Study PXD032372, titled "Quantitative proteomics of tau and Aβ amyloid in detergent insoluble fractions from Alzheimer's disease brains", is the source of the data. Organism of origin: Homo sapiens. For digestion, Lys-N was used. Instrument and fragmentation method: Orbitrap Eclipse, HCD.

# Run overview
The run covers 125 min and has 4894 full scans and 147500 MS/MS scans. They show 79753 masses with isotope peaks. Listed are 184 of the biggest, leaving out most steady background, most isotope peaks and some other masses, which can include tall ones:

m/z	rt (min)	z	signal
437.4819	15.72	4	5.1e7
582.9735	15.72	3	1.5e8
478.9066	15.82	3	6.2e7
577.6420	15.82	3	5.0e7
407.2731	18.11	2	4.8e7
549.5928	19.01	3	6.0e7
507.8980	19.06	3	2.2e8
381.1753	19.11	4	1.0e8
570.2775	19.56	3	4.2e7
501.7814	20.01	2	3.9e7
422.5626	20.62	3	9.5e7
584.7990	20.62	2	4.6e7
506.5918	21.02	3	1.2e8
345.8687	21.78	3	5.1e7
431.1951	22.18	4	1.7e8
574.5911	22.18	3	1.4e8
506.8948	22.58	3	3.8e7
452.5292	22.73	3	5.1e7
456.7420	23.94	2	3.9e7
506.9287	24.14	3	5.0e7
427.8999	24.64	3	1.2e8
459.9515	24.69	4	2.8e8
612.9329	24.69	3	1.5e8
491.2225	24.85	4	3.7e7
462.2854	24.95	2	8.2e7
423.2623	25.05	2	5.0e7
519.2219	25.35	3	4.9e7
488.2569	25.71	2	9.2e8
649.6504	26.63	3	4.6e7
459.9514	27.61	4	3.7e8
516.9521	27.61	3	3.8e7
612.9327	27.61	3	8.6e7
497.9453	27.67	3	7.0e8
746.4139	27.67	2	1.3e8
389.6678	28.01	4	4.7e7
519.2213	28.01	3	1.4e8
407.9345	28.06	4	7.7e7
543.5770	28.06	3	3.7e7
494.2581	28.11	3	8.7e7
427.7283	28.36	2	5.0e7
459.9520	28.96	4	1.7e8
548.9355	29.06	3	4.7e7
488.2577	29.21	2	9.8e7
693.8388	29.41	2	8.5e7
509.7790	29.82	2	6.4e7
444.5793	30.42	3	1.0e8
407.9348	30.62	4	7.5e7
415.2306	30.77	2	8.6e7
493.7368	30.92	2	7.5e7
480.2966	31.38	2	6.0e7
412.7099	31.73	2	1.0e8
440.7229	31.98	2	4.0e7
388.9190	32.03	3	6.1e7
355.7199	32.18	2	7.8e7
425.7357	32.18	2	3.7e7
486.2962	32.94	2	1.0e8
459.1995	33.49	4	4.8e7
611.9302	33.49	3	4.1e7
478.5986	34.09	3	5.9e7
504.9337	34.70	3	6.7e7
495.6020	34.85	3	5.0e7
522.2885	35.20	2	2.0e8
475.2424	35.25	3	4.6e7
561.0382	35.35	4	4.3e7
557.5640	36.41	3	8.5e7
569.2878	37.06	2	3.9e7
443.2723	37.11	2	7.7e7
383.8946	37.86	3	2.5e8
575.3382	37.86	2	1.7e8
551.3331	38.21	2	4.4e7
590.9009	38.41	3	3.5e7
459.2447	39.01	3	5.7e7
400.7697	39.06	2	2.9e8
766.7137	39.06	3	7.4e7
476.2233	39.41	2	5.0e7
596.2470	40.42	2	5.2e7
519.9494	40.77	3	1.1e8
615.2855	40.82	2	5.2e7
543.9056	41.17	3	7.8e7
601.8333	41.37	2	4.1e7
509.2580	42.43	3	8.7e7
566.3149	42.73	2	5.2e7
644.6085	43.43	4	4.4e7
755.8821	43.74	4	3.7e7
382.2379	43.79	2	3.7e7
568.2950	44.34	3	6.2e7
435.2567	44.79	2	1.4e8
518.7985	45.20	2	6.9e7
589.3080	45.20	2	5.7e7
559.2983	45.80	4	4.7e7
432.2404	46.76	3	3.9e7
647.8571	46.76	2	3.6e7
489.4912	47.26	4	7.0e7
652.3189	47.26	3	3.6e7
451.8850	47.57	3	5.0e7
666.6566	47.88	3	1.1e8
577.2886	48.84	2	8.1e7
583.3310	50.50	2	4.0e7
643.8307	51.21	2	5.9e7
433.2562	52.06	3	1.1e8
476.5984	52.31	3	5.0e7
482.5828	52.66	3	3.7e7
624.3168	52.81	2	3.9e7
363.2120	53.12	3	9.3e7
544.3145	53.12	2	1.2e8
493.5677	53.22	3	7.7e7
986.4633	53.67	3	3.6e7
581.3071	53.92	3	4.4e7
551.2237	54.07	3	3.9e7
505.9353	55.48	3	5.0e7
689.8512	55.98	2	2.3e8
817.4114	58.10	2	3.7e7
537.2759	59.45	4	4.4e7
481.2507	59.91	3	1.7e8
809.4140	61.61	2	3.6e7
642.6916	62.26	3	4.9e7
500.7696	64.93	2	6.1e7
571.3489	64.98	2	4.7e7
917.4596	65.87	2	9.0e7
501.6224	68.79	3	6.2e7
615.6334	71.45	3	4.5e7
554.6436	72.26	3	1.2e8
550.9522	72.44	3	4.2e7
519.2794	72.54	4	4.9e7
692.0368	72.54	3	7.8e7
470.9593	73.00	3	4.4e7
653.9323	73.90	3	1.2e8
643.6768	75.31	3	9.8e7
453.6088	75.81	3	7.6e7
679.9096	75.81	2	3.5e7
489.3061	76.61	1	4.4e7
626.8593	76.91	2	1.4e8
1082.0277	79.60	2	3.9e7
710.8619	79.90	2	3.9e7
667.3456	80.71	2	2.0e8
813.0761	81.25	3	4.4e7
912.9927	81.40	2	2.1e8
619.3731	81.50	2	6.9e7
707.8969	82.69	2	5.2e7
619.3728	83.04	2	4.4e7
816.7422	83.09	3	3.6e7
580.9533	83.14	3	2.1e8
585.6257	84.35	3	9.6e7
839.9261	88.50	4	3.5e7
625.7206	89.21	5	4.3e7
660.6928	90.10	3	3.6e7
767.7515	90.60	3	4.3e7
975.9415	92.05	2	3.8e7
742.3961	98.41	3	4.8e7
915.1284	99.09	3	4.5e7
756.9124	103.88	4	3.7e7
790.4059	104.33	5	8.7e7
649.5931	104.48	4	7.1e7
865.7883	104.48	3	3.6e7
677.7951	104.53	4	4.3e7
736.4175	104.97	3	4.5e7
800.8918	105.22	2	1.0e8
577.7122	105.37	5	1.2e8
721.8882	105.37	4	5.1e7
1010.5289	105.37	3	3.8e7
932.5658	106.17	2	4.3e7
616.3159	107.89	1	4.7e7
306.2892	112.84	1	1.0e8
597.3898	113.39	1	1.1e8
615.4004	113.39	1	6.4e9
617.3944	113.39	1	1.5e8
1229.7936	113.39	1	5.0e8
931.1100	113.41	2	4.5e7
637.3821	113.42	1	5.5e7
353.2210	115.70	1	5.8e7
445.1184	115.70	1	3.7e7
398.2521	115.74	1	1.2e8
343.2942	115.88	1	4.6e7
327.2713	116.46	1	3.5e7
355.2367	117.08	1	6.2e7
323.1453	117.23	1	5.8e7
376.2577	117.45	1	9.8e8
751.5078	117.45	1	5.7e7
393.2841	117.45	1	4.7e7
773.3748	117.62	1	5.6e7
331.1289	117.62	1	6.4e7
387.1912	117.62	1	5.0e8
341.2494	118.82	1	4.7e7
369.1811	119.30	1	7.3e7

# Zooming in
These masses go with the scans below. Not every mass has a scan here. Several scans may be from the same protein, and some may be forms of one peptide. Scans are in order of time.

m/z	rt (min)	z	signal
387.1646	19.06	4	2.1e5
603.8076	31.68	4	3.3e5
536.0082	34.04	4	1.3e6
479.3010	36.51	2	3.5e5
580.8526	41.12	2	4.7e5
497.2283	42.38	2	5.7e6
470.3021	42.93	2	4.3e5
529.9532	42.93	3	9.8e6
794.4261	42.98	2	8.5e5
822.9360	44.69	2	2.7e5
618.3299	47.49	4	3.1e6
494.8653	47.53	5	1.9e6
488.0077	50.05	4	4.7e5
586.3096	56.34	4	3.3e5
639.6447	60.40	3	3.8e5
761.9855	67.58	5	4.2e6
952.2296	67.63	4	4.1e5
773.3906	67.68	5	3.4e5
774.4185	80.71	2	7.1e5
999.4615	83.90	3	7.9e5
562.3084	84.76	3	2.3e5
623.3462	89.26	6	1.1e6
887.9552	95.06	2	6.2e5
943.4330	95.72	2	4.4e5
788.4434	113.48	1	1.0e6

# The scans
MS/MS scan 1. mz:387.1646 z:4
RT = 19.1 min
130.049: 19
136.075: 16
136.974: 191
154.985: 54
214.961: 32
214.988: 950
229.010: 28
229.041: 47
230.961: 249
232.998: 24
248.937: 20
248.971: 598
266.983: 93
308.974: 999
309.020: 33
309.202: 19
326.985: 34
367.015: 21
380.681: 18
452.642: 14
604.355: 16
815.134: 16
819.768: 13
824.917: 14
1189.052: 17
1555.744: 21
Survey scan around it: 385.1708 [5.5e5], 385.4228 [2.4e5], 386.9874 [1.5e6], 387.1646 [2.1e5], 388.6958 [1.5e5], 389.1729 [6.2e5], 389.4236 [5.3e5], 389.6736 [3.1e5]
Best candidate: unassigned

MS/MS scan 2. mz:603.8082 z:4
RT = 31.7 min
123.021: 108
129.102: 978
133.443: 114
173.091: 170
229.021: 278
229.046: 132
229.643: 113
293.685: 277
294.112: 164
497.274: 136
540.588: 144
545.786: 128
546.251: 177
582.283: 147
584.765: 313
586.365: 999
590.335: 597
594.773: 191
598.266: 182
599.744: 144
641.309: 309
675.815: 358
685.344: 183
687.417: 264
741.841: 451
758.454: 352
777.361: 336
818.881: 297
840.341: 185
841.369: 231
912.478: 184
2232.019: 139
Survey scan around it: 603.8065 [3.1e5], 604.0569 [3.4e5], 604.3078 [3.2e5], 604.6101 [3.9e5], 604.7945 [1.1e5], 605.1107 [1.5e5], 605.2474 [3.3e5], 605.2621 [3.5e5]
Best candidate: KEAGLSQSHDDLSNATATPSVRK
Certainty: 90%
Protein: Phospholipid transfer protein C2CD2L (C2CD2L, O14523)
Annotated peaks:
  586.37 y5
  293.69 y5++
  687.42 y6
  758.45 y7
  584.77 b11++
  641.31 b12++
  741.84 b14++
  777.36 b15++
  129.10 y1-H2O
  675.82 b13-H2O++
  818.88 b16-H2O++
  173.09 int(AT)

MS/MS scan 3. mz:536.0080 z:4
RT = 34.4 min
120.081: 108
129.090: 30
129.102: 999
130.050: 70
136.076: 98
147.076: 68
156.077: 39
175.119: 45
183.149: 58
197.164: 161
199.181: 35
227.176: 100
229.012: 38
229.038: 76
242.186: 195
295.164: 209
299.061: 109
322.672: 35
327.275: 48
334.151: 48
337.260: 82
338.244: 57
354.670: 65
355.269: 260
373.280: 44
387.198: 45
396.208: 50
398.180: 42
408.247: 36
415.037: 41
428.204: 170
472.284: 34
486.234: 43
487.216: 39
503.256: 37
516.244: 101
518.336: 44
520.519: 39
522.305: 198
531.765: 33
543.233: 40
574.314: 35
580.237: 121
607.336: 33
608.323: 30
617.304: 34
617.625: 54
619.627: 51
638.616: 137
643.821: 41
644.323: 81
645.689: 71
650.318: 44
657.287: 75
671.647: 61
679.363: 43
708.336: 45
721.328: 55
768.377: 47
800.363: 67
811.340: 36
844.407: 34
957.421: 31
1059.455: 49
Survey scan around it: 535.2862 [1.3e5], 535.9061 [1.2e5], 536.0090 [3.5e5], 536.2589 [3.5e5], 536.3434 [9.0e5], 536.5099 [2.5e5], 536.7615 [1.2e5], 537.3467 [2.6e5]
Best candidate: KVGGAEGTKLDDDFKEM[Oxidation]ER
Certainty: 99%
Protein: Endophilin-A1 (SH3GL2, Q99962)
Annotated peaks:
  175.12 y1
  580.24 y4
  708.34 y5
  354.67 y5++
  428.20 y6++
  543.23 y8++
  657.29 y10++
  721.33 y11++
  800.36 y13++
  619.63 y16+++
  957.42 y17++
  638.62 y17+++
  671.65 y18+++
  643.82 b13++
  387.20 y3-CH4SO
  516.24 y4-CH4SO
  322.67 y5-CH4SO++
  396.21 y6-CH4SO++
  120.08 imm(F)

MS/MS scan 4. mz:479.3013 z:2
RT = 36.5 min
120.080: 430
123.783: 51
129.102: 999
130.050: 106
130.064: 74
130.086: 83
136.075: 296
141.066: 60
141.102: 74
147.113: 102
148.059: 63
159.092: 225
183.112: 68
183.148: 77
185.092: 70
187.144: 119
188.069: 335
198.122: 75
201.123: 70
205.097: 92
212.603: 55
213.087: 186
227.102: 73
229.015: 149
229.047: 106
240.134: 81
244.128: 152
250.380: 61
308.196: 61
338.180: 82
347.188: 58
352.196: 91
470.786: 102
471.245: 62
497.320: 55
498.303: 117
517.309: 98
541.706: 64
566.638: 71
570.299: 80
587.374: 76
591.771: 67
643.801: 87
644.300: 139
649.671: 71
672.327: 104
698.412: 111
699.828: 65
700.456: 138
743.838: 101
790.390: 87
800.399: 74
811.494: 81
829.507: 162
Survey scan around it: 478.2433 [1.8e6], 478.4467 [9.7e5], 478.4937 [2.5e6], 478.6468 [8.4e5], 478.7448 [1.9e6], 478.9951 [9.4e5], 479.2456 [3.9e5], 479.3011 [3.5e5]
Best candidate: KELVEVIK
Certainty: 70%
Other possibilities: KEVLLDIK, 20%
The fragments do not clearly separate these candidates.
Protein: Inositol 1,4,5-trisphosphate-gated calcium channel ITPR1 (ITPR1, Q14643), if the peptide is right
Annotated peaks (top candidate):
  147.11 y1
  587.37 y5
  700.46 y6
  829.51 y7
  698.41 b6
  811.49 b7
  129.10 y1-H2O
  130.09 y1-NH3
  240.13 b2-H2O
  470.79 precursor-NH3++

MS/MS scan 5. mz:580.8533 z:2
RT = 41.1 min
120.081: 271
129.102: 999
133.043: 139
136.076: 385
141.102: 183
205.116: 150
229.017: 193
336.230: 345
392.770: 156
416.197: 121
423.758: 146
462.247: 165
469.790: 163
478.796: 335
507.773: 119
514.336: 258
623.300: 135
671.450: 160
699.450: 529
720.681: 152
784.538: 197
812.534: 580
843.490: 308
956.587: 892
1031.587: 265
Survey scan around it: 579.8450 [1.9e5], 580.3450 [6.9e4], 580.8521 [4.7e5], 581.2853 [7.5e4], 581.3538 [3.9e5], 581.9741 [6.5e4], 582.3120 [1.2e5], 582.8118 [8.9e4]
Best candidate: KRSTLIISGVS
Certainty: 90%
Protein: Phospholipid transfer protein C2CD2L (C2CD2L, O14523)
Annotated peaks:
  205.12 y2
  699.45 b6
  812.53 b7
  956.59 b9
  478.80 b9++
  469.79 b9-H2O++
  671.45 a6
  784.54 a7

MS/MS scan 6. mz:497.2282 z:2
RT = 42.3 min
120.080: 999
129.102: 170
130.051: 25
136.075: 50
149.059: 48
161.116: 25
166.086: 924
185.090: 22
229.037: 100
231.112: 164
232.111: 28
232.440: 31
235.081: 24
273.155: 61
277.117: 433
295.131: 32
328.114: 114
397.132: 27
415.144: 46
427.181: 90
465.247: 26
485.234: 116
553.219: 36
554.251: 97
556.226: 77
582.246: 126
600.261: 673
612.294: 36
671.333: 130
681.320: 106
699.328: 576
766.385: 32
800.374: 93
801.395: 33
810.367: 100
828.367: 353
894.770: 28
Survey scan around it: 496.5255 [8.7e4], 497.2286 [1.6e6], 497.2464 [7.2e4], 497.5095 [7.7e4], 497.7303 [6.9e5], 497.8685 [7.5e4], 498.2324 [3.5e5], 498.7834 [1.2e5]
Best candidate: KGSPDDVEF
Certainty: 99%
Protein: Tyrosine-protein phosphatase non-receptor type substrate 1 (SIRPA, P78324) (or a close relative)
Annotated peaks:
  166.09 y1
  295.13 y2
  273.16 b3
  485.23 b5
  600.26 b6
  699.33 b7
  828.37 b8
  277.12 y2-H2O
  582.25 b6-H2O
  681.32 b7-H2O
  810.37 b8-H2O
  671.33 a7
  800.37 a8
  185.09 int(SP)
  328.11 int(PDD)
  415.14 int(SPDD)
  427.18 int(PDDV)
  556.23 int(PDDVE)
  120.08 imm(F)

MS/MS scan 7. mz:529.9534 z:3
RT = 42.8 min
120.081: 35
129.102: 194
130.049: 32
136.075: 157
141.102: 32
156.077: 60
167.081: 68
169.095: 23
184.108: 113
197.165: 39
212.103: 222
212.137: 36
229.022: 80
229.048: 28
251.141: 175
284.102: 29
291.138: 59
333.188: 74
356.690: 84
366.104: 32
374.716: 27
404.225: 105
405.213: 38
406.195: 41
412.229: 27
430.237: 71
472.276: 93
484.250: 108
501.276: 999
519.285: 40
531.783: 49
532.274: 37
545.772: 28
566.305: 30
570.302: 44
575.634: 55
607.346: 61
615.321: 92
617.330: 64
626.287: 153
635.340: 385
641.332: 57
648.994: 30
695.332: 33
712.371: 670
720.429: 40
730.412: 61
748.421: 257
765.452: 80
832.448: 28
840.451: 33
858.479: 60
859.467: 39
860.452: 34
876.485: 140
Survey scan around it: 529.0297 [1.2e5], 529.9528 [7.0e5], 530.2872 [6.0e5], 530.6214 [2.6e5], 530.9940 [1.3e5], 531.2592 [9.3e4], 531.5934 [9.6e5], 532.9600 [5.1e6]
Best candidate: KTIEYLQPNPASRA
Certainty: 99%
Protein: Endophilin-A1 (SH3GL2, Q99962)
Annotated peaks:
  333.19 y3
  404.23 y4
  501.28 y5
  251.14 y5++
  615.32 y6
  712.37 y7
  356.69 y7++
  472.28 b4
  635.34 b5
  748.42 b6
  374.72 b6++
  876.49 b7
  484.25 y5-NH3
  212.14 b2-H2O
  617.33 b5-H2O
  730.41 b6-H2O
  858.48 b7-H2O
  607.35 a5
  720.43 a6
  184.11 int(PN-CO)
  212.10 int(PN)
  405.21 int(YLQ)
  406.20 int(IEY)
  412.23 int(PASR)
  519.29 int(IEYL)
  136.08 imm(Y)

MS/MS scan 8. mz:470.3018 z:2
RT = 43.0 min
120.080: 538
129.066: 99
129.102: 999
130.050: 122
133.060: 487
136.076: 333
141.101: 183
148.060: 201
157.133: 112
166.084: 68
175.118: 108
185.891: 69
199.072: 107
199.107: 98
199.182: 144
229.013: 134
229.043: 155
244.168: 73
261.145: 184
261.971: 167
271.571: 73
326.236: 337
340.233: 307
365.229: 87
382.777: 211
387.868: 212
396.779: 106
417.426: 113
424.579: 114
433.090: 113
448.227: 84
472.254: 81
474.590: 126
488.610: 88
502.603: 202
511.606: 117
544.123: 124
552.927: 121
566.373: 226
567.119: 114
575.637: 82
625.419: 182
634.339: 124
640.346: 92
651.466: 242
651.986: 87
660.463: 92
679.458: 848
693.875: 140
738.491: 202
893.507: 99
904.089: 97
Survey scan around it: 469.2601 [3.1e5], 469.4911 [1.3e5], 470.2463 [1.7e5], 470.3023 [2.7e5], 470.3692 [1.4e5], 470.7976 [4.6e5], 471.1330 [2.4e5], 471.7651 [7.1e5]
Best candidate: KRAPLLLE
Certainty: 35%
Other possibilities: KRLPALLE, 25%; something else, 40%
The fragments do not clearly separate these candidates.
Annotated peaks (top candidate):
  148.06 y1
  261.15 y2
  566.37 b5
  679.46 b6
  340.23 b6++
  396.78 b7++
  130.05 y1-H2O
  651.47 a6

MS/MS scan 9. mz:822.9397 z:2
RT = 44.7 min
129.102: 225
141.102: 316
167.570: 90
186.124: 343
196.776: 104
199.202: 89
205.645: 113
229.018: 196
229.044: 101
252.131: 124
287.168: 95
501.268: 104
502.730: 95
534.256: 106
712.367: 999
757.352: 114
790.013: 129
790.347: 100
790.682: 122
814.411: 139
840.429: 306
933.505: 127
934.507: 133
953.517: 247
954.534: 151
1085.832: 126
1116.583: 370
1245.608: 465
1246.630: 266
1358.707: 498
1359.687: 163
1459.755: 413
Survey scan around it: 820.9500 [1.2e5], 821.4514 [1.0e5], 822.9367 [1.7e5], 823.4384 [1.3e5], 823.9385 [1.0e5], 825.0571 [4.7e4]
Best candidate: [Carbamidomethyl]-KTIEYLQPNPASRA
Certainty: 75%
Other possibilities: K[Carbamidomethyl]TIEYLQPNPASRA, 15%
The doubt is over which residue is modified.
Protein: Endophilin-A1 (SH3GL2, Q99962)
Annotated peaks (top candidate):
  712.37 y7
  840.43 y8
  953.52 y9
  1116.58 y10
  1245.61 y11
  1358.71 y12
  1459.76 y13
  186.12 b1
  287.17 b2
  933.51 b7
  534.26 int(EYLQ)
  934.51 b7 iso1

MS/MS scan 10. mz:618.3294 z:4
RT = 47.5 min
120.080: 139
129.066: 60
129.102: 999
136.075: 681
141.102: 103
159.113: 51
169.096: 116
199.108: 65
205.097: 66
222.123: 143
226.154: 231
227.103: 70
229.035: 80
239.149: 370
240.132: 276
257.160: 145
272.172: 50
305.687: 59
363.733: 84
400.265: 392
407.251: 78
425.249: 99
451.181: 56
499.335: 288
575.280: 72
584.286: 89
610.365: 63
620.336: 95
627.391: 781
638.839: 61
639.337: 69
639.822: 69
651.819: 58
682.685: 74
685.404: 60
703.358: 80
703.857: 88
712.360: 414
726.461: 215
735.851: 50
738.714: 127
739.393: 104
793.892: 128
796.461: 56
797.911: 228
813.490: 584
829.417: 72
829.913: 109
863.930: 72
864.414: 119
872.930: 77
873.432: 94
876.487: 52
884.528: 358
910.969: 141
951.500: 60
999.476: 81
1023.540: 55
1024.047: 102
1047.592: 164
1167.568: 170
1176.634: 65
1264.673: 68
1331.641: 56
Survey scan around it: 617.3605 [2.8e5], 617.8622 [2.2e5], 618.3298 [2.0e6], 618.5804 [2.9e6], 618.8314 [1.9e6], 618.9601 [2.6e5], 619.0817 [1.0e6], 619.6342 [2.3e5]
Best candidate: KQPAPKPEPSFSEYASVQVPRK
Certainty: 99%
Protein: Tyrosine-protein phosphatase non-receptor type substrate 1 (SIRPA, P78324)
Annotated peaks:
  400.27 y3
  499.34 y4
  627.39 y5
  726.46 y6
  363.73 y6++
  813.49 y7
  407.25 y7++
  884.53 y8
  1047.59 y9
  1176.63 y10
  797.91 y14++
  910.97 y16++
  1023.54 y18++
  682.69 y18+++
  738.71 y20+++
  257.16 b2
  425.25 b4
  876.49 b8
  712.36 b13++
  793.89 b14++
  829.42 b15++
  872.93 b16++
  129.10 y1-H2O
  610.37 y5-NH3
  305.69 y5-NH3++
  796.46 y7-NH3
  239.15 b2-H2O
  240.13 b2-NH3
  120.08 b2-H2O++
  169.10 b3-NH3++
  638.84 b12-H2O++
  703.36 b13-H2O++
  703.86 b13-NH3++
  863.93 b16-H2O++
  864.41 b16-NH3++
  199.11 int(PE-CO)
  226.15 int(PK)
  227.10 int(PE)
  451.18 int(SFSE)
  620.34 int(PAPKPE)
  136.08 imm(Y)
  639.34 b12-H2O++ iso1
  829.91 b15++ iso1
  873.43 b16++ iso1
  1024.05 y18++ iso1

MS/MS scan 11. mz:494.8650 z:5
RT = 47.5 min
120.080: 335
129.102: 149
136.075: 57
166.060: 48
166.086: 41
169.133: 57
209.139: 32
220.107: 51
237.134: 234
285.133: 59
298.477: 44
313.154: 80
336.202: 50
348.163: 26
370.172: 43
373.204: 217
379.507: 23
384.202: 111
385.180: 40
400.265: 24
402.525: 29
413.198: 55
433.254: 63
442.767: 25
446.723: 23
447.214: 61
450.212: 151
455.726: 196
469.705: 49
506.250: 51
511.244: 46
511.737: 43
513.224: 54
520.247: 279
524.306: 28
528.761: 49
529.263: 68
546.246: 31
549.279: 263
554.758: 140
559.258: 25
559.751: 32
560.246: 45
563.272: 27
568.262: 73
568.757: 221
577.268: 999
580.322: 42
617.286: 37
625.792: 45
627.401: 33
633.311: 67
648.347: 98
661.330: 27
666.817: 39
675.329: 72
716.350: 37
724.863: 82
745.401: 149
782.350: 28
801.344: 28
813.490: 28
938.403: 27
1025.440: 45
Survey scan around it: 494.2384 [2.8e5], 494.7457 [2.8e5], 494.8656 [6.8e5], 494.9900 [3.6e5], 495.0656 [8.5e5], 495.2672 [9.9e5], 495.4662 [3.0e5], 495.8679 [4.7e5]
Best candidate: KQPAPKPEPSFSEYASVQVPRK
Certainty: 60%
Other possibilities: something else, 40%
Protein: Tyrosine-protein phosphatase non-receptor type substrate 1 (SIRPA, P78324), if the peptide is right
Annotated peaks:
  400.27 y3
  813.49 y7
  442.77 y8++
  524.31 y9++
  129.10 y1-H2O
  120.08 b2-H2O++
  336.20 b3-H2O
  136.08 imm(Y)

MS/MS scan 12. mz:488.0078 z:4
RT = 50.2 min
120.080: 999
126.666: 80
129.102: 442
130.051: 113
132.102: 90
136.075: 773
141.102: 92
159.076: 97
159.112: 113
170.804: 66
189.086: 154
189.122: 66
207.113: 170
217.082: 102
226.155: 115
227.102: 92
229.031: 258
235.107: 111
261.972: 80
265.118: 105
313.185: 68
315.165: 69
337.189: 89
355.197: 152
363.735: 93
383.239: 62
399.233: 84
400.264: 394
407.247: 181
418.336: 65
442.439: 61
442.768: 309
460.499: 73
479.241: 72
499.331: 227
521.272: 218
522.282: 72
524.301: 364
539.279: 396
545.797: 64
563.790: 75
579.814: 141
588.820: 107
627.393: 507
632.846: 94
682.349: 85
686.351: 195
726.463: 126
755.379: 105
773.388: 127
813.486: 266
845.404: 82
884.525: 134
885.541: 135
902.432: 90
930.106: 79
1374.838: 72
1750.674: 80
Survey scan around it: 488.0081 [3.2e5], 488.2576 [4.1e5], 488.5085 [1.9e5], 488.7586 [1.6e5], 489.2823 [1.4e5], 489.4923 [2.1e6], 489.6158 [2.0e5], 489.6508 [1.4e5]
Against scan 10, the neutral mass is about 521.29 Da lighter. The peaks in common include that scan's y3, y4, y5, y6, y6++, y7, y7++ and y8. Shifted by that mass: that scan's b8 to 355.20 (b3 here).
Best candidate: KPEPSFSEYASVQVPRK
Certainty: 99%
Protein: Tyrosine-protein phosphatase non-receptor type substrate 1 (SIRPA, P78324)
Annotated peaks:
  400.26 y3
  499.33 y4
  627.39 y5
  726.46 y6
  363.74 y6++
  813.49 y7
  407.25 y7++
  884.53 y8
  442.77 y8++
  524.30 y9++
  588.82 y10++
  226.16 b2
  355.20 b3
  539.28 b5
  686.35 b6
  773.39 b7
  902.43 b8
  129.10 y1-H2O
  383.24 y3-NH3
  579.81 y10-H2O++
  337.19 b3-H2O
  521.27 b5-H2O
  755.38 b7-H2O
  159.08 int(AS)
  189.09 int(SE-CO)
  207.11 int(SF-CO)
  217.08 int(SE)
  227.10 int(PE)
  235.11 int(SF)
  315.17 int(SVQ)
  120.08 imm(F)
  136.08 imm(Y)

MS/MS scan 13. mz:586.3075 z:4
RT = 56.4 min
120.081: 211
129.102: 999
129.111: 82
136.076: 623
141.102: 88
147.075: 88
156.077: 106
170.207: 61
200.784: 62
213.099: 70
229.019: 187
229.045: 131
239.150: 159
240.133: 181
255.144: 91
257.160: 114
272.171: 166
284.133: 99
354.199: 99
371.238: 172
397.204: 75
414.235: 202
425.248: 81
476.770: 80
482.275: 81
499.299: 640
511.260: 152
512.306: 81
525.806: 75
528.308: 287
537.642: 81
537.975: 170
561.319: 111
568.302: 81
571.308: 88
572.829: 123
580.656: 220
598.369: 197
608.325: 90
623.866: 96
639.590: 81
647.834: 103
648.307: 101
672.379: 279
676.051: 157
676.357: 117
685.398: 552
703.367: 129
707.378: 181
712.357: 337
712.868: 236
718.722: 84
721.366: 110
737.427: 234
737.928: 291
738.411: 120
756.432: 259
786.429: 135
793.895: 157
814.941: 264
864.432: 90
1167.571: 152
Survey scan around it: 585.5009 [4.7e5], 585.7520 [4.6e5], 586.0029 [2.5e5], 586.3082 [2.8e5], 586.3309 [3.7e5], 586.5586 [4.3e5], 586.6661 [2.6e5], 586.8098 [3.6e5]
Relative to scan 10, this peptide measures about 128.09 Da lighter. The peaks in common include that scan's b2, b4, b13++ and b14++. Moved by the same mass: scan 10's y3 to 272.17 (y2 here), y4 to 371.24 (y3 here), y5 to 499.30 (y4 here), y6 to 598.37 (y5 here), y7 to 685.40 (y6 here).
Best candidate: KQPAPKPEPSFSEYASVQVPR
Certainty: 99%
Protein: Tyrosine-protein phosphatase non-receptor type substrate 1 (SIRPA, P78324)
Annotated peaks:
  272.17 y2
  371.24 y3
  499.30 y4
  598.37 y5
  685.40 y6
  756.43 y7
  257.16 b2
  425.25 b4
  354.20 b10+++
  647.83 b12++
  712.36 b13++
  793.90 b14++
  255.14 y2-NH3
  482.28 y4-NH3
  738.41 y7-H2O
  239.15 b2-H2O
  240.13 b2-NH3
  120.08 b2-H2O++
  703.37 b13-H2O++
  864.43 b16-NH3++
  129.11 imm(R)
  136.08 imm(Y)
Apparently also in the isolation window: KGLDPARVNVPVIGGHAG (3+), giving y2 147.08, y3 284.13, b4 414.24, y6 511.26, y8 707.38

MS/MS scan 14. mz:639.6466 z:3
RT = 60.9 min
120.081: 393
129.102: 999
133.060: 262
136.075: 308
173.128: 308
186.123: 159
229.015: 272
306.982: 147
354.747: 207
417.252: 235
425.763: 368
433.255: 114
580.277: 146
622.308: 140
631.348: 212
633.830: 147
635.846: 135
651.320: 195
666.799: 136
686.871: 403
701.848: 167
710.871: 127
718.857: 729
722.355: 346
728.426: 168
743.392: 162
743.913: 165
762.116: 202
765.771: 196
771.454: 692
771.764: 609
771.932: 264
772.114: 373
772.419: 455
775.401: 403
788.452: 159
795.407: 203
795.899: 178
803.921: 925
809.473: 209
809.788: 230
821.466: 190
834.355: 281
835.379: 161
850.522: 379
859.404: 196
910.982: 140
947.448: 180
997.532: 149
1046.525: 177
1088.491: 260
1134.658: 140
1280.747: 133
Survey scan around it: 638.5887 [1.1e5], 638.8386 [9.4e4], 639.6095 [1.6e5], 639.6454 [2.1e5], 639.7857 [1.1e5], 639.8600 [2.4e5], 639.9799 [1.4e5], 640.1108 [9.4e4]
Best candidate: no confident match

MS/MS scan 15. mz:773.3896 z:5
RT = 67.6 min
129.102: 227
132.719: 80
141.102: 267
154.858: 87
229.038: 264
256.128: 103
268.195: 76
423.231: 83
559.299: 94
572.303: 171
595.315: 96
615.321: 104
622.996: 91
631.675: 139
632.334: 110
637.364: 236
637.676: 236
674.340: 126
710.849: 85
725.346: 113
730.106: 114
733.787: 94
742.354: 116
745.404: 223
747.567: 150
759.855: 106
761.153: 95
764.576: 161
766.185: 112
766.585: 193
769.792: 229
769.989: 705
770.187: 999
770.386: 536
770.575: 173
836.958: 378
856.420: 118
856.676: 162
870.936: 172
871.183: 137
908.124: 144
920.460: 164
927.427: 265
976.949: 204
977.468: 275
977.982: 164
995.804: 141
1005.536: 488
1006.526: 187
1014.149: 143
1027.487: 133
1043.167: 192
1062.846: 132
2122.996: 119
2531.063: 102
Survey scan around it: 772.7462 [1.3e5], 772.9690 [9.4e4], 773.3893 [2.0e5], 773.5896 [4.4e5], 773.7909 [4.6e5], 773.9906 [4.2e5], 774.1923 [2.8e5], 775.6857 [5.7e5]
Best candidate: no reliable match

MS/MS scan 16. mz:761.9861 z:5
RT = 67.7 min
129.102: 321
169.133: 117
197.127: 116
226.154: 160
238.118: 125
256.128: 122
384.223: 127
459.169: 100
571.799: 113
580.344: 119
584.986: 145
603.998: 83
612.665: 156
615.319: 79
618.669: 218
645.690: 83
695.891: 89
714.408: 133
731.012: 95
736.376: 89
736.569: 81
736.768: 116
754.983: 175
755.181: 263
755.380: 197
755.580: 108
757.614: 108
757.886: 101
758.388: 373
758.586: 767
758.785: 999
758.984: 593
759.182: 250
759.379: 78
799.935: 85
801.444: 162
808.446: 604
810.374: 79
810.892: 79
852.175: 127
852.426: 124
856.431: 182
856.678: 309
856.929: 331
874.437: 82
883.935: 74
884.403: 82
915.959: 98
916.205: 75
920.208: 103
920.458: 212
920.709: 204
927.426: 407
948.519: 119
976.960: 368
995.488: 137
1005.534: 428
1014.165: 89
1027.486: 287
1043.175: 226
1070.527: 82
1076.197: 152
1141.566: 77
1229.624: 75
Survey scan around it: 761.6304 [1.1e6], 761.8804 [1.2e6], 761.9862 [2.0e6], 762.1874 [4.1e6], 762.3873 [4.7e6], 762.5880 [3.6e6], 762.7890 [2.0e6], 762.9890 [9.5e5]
Best candidate: KPSAPVVSGPAARATPQHTVSFTC[Carbamidomethyl]ESHGFSPRDITL
Certainty: 90%
Protein: Tyrosine-protein phosphatase non-receptor type substrate 1 (SIRPA, P78324) (or a close relative)
Annotated peaks:
  714.41 y6
  801.44 y7
  948.52 y8
  1005.53 y9
  571.80 y10++
  1229.62 y11
  615.32 y11++
  810.37 y14++
  927.43 y16++
  976.96 y17++
  1027.49 y18++
  731.01 y19+++
  1014.17 y28+++
  1043.18 y29+++
  1076.20 y30+++
  1141.57 y32+++
  226.15 b2
  384.22 b4
  580.34 b6
  695.89 b15++
  808.45 b17++
  584.99 b18+++
  618.67 b19+++
  799.94 b17-NH3++
  758.39 precursor-H2O^5
  758.59 precursor-NH3^5
  169.13 int(PV-CO)
  197.13 int(PV)
  238.12 int(PSA-H2O)
  256.13 int(PSA)
  758.79 precursor-NH3^5 iso1
  758.98 precursor-NH3^5 iso2
  759.18 precursor-NH3^5 iso3

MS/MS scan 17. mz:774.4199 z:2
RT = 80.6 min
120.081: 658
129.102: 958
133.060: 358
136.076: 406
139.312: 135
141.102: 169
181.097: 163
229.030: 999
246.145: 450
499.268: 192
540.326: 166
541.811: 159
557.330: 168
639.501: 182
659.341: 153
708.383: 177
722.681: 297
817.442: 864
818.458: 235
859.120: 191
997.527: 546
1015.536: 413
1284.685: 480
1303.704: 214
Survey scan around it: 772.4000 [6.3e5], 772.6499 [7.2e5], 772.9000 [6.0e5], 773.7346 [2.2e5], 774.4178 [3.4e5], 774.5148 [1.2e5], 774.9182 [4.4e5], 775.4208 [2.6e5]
Best candidate: KVDLTPYPTISSIN
Certainty: 90%
Protein: Maleylacetoacetate isomerase (GSTZ1, O43708)
Annotated peaks:
  133.06 y1
  246.15 y2
  557.33 b5
  817.44 b7
  1015.54 b9
  708.38 b13++
  997.53 b9-H2O
  499.27 b9-H2O++
  1284.69 b12-H2O
  659.34 int(PYPTIS)
  136.08 imm(Y)

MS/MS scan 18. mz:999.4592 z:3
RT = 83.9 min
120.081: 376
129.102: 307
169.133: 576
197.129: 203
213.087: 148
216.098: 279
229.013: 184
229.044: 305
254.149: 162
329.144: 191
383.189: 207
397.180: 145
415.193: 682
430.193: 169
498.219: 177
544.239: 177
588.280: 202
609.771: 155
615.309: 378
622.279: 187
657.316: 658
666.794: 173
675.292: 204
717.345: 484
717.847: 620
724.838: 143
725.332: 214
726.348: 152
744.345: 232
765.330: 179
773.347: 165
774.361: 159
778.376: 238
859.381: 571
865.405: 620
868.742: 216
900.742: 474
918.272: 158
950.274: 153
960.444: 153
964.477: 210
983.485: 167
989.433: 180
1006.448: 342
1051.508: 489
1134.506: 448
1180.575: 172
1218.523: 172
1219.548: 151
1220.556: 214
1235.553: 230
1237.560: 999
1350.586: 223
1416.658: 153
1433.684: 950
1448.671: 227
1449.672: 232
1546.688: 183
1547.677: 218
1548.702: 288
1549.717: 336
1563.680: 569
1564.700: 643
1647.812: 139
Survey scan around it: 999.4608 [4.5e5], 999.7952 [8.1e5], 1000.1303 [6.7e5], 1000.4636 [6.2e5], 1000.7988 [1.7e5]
Best candidate: KN[Deamidated]GNELSDFQTNVDPVGESVSYSIHSTA
Certainty: 80%
Other possibilities: KNGN[Deamidated]ELSDFQTNVDPVGESVSYSIHSTA, 15%
The doubt is over which residue is modified.
Protein: Tyrosine-protein phosphatase non-receptor type substrate 1 (SIRPA, P78324)
Annotated peaks (top candidate):
  615.31 y6
  778.38 y7
  865.41 y8
  964.48 y9
  1051.51 y10
  1237.56 y12
  1433.68 y14
  717.35 y14++
  1548.70 y15
  1647.81 y16
  415.19 b4
  544.24 b5
  657.32 b6
  744.35 b7
  859.38 b8
  430.19 b8++
  1006.45 b9
  1134.51 b10
  1235.55 b11
  675.29 b12++
  1448.67 b13
  724.84 b13++
  1563.68 b14
  1219.55 y12-H2O
  397.18 b4-H2O
  726.35 b7-H2O
  989.43 b9-NH3
  1218.52 b11-NH3
  609.77 b11-NH3++
  666.79 b12-NH3++
  1546.69 b14-NH3
  773.35 b14-H2O++
  169.13 int(PV-CO)
  197.13 int(PV)
  213.09 int(DP)
  216.10 int(TN)
  254.15 int(PVG)
  329.14 int(NVD)
  120.08 imm(F)
  717.85 y14++ iso1
  1220.56 y12-H2O iso1
  1449.67 b13 iso1
  1549.72 y15 iso1

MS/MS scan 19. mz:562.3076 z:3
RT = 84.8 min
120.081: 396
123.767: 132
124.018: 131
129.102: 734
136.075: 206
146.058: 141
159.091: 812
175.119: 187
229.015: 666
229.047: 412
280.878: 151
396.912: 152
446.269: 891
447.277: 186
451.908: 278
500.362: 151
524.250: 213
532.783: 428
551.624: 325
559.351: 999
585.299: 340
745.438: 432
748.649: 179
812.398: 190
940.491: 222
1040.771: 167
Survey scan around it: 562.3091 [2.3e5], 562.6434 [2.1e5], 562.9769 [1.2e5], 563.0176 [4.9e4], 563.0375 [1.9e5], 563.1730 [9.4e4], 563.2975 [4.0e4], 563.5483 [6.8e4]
Best candidate: KNVNELNQWLSALR
Certainty: 90%
Protein: RasGAP-activating-like protein 1 (RASAL1, O95294)
Annotated peaks:
  175.12 y1
  446.27 y4
  559.35 y5
  745.44 y6
  585.30 b5
  940.49 b8
  159.09 imm(W)

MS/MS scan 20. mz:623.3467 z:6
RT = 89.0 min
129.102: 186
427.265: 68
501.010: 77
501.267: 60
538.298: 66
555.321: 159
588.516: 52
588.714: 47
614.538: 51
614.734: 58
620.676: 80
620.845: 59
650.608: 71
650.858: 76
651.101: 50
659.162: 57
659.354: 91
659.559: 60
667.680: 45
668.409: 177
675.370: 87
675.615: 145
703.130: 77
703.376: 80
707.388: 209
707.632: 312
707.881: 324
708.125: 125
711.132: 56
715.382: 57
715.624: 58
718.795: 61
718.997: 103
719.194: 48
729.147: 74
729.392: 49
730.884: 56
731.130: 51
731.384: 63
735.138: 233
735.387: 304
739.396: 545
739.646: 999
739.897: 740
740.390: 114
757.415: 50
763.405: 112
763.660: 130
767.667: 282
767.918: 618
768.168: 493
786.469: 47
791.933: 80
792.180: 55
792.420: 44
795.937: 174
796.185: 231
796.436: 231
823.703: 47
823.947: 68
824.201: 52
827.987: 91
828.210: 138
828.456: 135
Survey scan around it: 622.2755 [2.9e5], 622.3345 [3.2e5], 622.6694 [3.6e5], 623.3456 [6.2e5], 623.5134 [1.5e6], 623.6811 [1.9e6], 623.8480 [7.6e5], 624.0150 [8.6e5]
Best candidate: KQAVQILQQVTVRLEERIRQASSQPRREYQP
Certainty: 60%
Other possibilities: something else, 40%
Protein: Endophilin-A1 (SH3GL2, Q99962), if the peptide is right
Annotated peaks:
  667.68 y16+++
  427.27 b4
  555.32 b5
  668.41 b6
  538.30 b5-NH3

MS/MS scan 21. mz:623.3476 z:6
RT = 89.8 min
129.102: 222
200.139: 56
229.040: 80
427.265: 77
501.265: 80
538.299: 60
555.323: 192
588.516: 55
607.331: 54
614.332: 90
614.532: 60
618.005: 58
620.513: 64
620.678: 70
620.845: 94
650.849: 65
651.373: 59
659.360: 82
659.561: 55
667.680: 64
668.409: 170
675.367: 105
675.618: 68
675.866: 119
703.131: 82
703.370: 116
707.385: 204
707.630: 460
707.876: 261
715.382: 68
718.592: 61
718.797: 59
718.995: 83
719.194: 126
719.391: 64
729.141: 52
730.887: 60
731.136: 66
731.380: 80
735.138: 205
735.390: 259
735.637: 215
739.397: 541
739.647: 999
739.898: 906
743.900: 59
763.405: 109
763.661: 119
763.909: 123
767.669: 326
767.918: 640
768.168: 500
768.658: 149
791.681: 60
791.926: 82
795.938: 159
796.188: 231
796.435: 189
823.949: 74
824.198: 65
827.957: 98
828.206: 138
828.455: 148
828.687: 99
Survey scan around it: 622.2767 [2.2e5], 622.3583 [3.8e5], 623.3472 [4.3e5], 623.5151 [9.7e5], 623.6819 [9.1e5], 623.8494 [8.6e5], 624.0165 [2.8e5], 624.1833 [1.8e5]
Best candidate: KQAVQILQQVTVRLEERIRQASSQPRREYQP
Certainty: 60%
Other possibilities: something else, 40%
Protein: Endophilin-A1 (SH3GL2, Q99962), if the peptide is right
Annotated peaks:
  667.68 y16+++
  427.27 b4
  555.32 b5
  668.41 b6
  538.30 b5-NH3
  651.37 b6-NH3
  620.51 precursor-NH3^6
  620.68 precursor-NH3^6 iso1
  620.85 precursor-NH3^6 iso2

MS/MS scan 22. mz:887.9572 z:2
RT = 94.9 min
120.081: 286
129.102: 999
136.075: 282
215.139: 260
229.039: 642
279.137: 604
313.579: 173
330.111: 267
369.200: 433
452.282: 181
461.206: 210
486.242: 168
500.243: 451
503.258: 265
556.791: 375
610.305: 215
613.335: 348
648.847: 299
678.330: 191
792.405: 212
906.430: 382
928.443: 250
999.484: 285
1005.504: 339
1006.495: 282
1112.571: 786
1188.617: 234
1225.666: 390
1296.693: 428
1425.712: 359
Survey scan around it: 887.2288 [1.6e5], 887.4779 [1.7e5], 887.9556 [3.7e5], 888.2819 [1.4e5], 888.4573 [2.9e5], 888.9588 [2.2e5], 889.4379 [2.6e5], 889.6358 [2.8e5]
Best candidate: KGPGYPQAEALLAEAM[Oxidation]L
Certainty: 99%
Protein: Endophilin-A1 (SH3GL2, Q99962)
Annotated peaks:
  279.14 y2
  503.26 b5
  928.44 b9
  999.48 b10
  500.24 b10++
  1112.57 b11
  556.79 b11++
  1225.67 b12
  613.34 b12++
  1296.69 b13
  648.85 b13++
  1425.71 b14
  215.14 y2-CH4SO
  461.21 y4-H2O
  486.24 b5-NH3
  136.08 imm(Y)

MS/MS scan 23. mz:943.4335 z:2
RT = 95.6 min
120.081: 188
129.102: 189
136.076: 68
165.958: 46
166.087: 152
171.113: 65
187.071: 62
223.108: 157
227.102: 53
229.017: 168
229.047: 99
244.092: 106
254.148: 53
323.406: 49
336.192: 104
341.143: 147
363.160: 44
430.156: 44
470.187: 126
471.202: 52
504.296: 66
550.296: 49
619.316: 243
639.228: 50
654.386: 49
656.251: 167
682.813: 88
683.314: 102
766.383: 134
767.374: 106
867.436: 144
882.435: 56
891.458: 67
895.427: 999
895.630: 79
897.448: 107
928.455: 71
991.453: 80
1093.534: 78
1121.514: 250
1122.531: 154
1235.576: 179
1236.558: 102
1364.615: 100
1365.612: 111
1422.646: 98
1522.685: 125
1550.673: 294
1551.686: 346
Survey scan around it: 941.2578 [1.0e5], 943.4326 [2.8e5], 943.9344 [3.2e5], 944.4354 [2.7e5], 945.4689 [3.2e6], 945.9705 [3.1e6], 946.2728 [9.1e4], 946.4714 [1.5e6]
Best candidate: RALYDFEPENEGELGF
Certainty: 99%
Protein: Endophilin-A1 (SH3GL2, Q99962)
Annotated peaks:
  166.09 y1
  223.11 y2
  336.19 y3
  991.45 y9
  504.30 b4
  619.32 b5
  766.38 b6
  895.43 b7
  1121.51 b9
  1235.58 b10
  1364.62 b11
  682.81 b11++
  1550.67 b13
  867.44 a7
  1093.53 a9
  1522.69 a13
  171.11 int(LG)
  187.07 int(EG)
  227.10 int(EP)
  244.09 int(EN)
  341.14 int(PEN)
  430.16 int(ENEG)
  470.19 int(EPEN)
  656.25 int(PENEGE)
  120.08 imm(F)
  136.08 imm(Y)
  683.31 b11++ iso1
  1365.61 b11 iso1
  1551.69 b13 iso1

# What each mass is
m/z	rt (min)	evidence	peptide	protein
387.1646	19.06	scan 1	unknown	-
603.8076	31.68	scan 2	KEAGLSQSHDDLSNATATPSVRK	C2CD2L
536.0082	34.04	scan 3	KVGGAEGTKLDDDFKEM[Oxidation]ER	SH3GL2
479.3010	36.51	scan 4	KELVEVIK (uncertain)	ITPR1, if the peptide is right
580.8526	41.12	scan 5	KRSTLIISGVS	C2CD2L
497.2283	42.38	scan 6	KGSPDDVEF	SIRPA (or a close relative)
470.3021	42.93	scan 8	KRAPLLLE (only a guess)	-
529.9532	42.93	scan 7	KTIEYLQPNPASRA	SH3GL2
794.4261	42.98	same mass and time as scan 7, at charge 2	KTIEYLQPNPASRA	SH3GL2
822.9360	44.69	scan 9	[Carbamidomethyl]-KTIEYLQPNPASRA (site uncertain)	SH3GL2
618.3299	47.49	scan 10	KQPAPKPEPSFSEYASVQVPRK	SIRPA
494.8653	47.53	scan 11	KQPAPKPEPSFSEYASVQVPRK (uncertain)	SIRPA, if the peptide is right
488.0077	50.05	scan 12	KPEPSFSEYASVQVPRK	SIRPA
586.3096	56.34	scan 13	KQPAPKPEPSFSEYASVQVPR	SIRPA
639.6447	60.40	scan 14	unknown	-
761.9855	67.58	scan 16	KPSAPVVSGPAARATPQHTVSFTC[Carbamidomethyl]ESHGFSPRDITL	SIRPA (or a close relative)
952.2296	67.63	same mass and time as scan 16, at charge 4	KPSAPVVSGPAARATPQHTVSFTC[Carbamidomethyl]ESHGFSPRDITL	SIRPA (or a close relative)
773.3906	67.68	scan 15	unknown	-
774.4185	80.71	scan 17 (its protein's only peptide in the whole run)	KVDLTPYPTISSIN	GSTZ1 (rests on one peptide)
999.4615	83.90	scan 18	KN[Deamidated]GNELSDFQTNVDPVGESVSYSIHSTA (site uncertain)	SIRPA
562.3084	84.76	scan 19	KNVNELNQWLSALR	RASAL1
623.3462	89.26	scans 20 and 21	KQAVQILQQVTVRLEERIRQASSQPRREYQP (uncertain)	SH3GL2, if the peptide is right
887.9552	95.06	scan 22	KGPGYPQAEALLAEAM[Oxidation]L	SH3GL2
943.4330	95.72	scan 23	RALYDFEPENEGELGF	SH3GL2
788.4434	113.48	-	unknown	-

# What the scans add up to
- Scans 2 and 5: 2 peptides of Phospholipid transfer protein C2CD2L (C2CD2L, O14523). These scans cover residues 530-540 and 655-677 of its 706 residues.
- Scans 3, 7, 9, 22 and 23: 4 peptides of Endophilin-A1 (SH3GL2, Q99962). These scans cover residues 20-38, 53-66, 82-98 and 296-311 of its 352 residues. Scans 20 and 21 may belong here too.
- Scans 6, 10, 12, 13, 16 and 18: 6 peptides of Tyrosine-protein phosphatase non-receptor type substrate 1 (SIRPA, P78324). These scans cover residues 126-134, 147-182, 186-213 and 483-504 of its 504 residues. 2 of the peptides could also come from a close relative. Scan 11 may belong here too.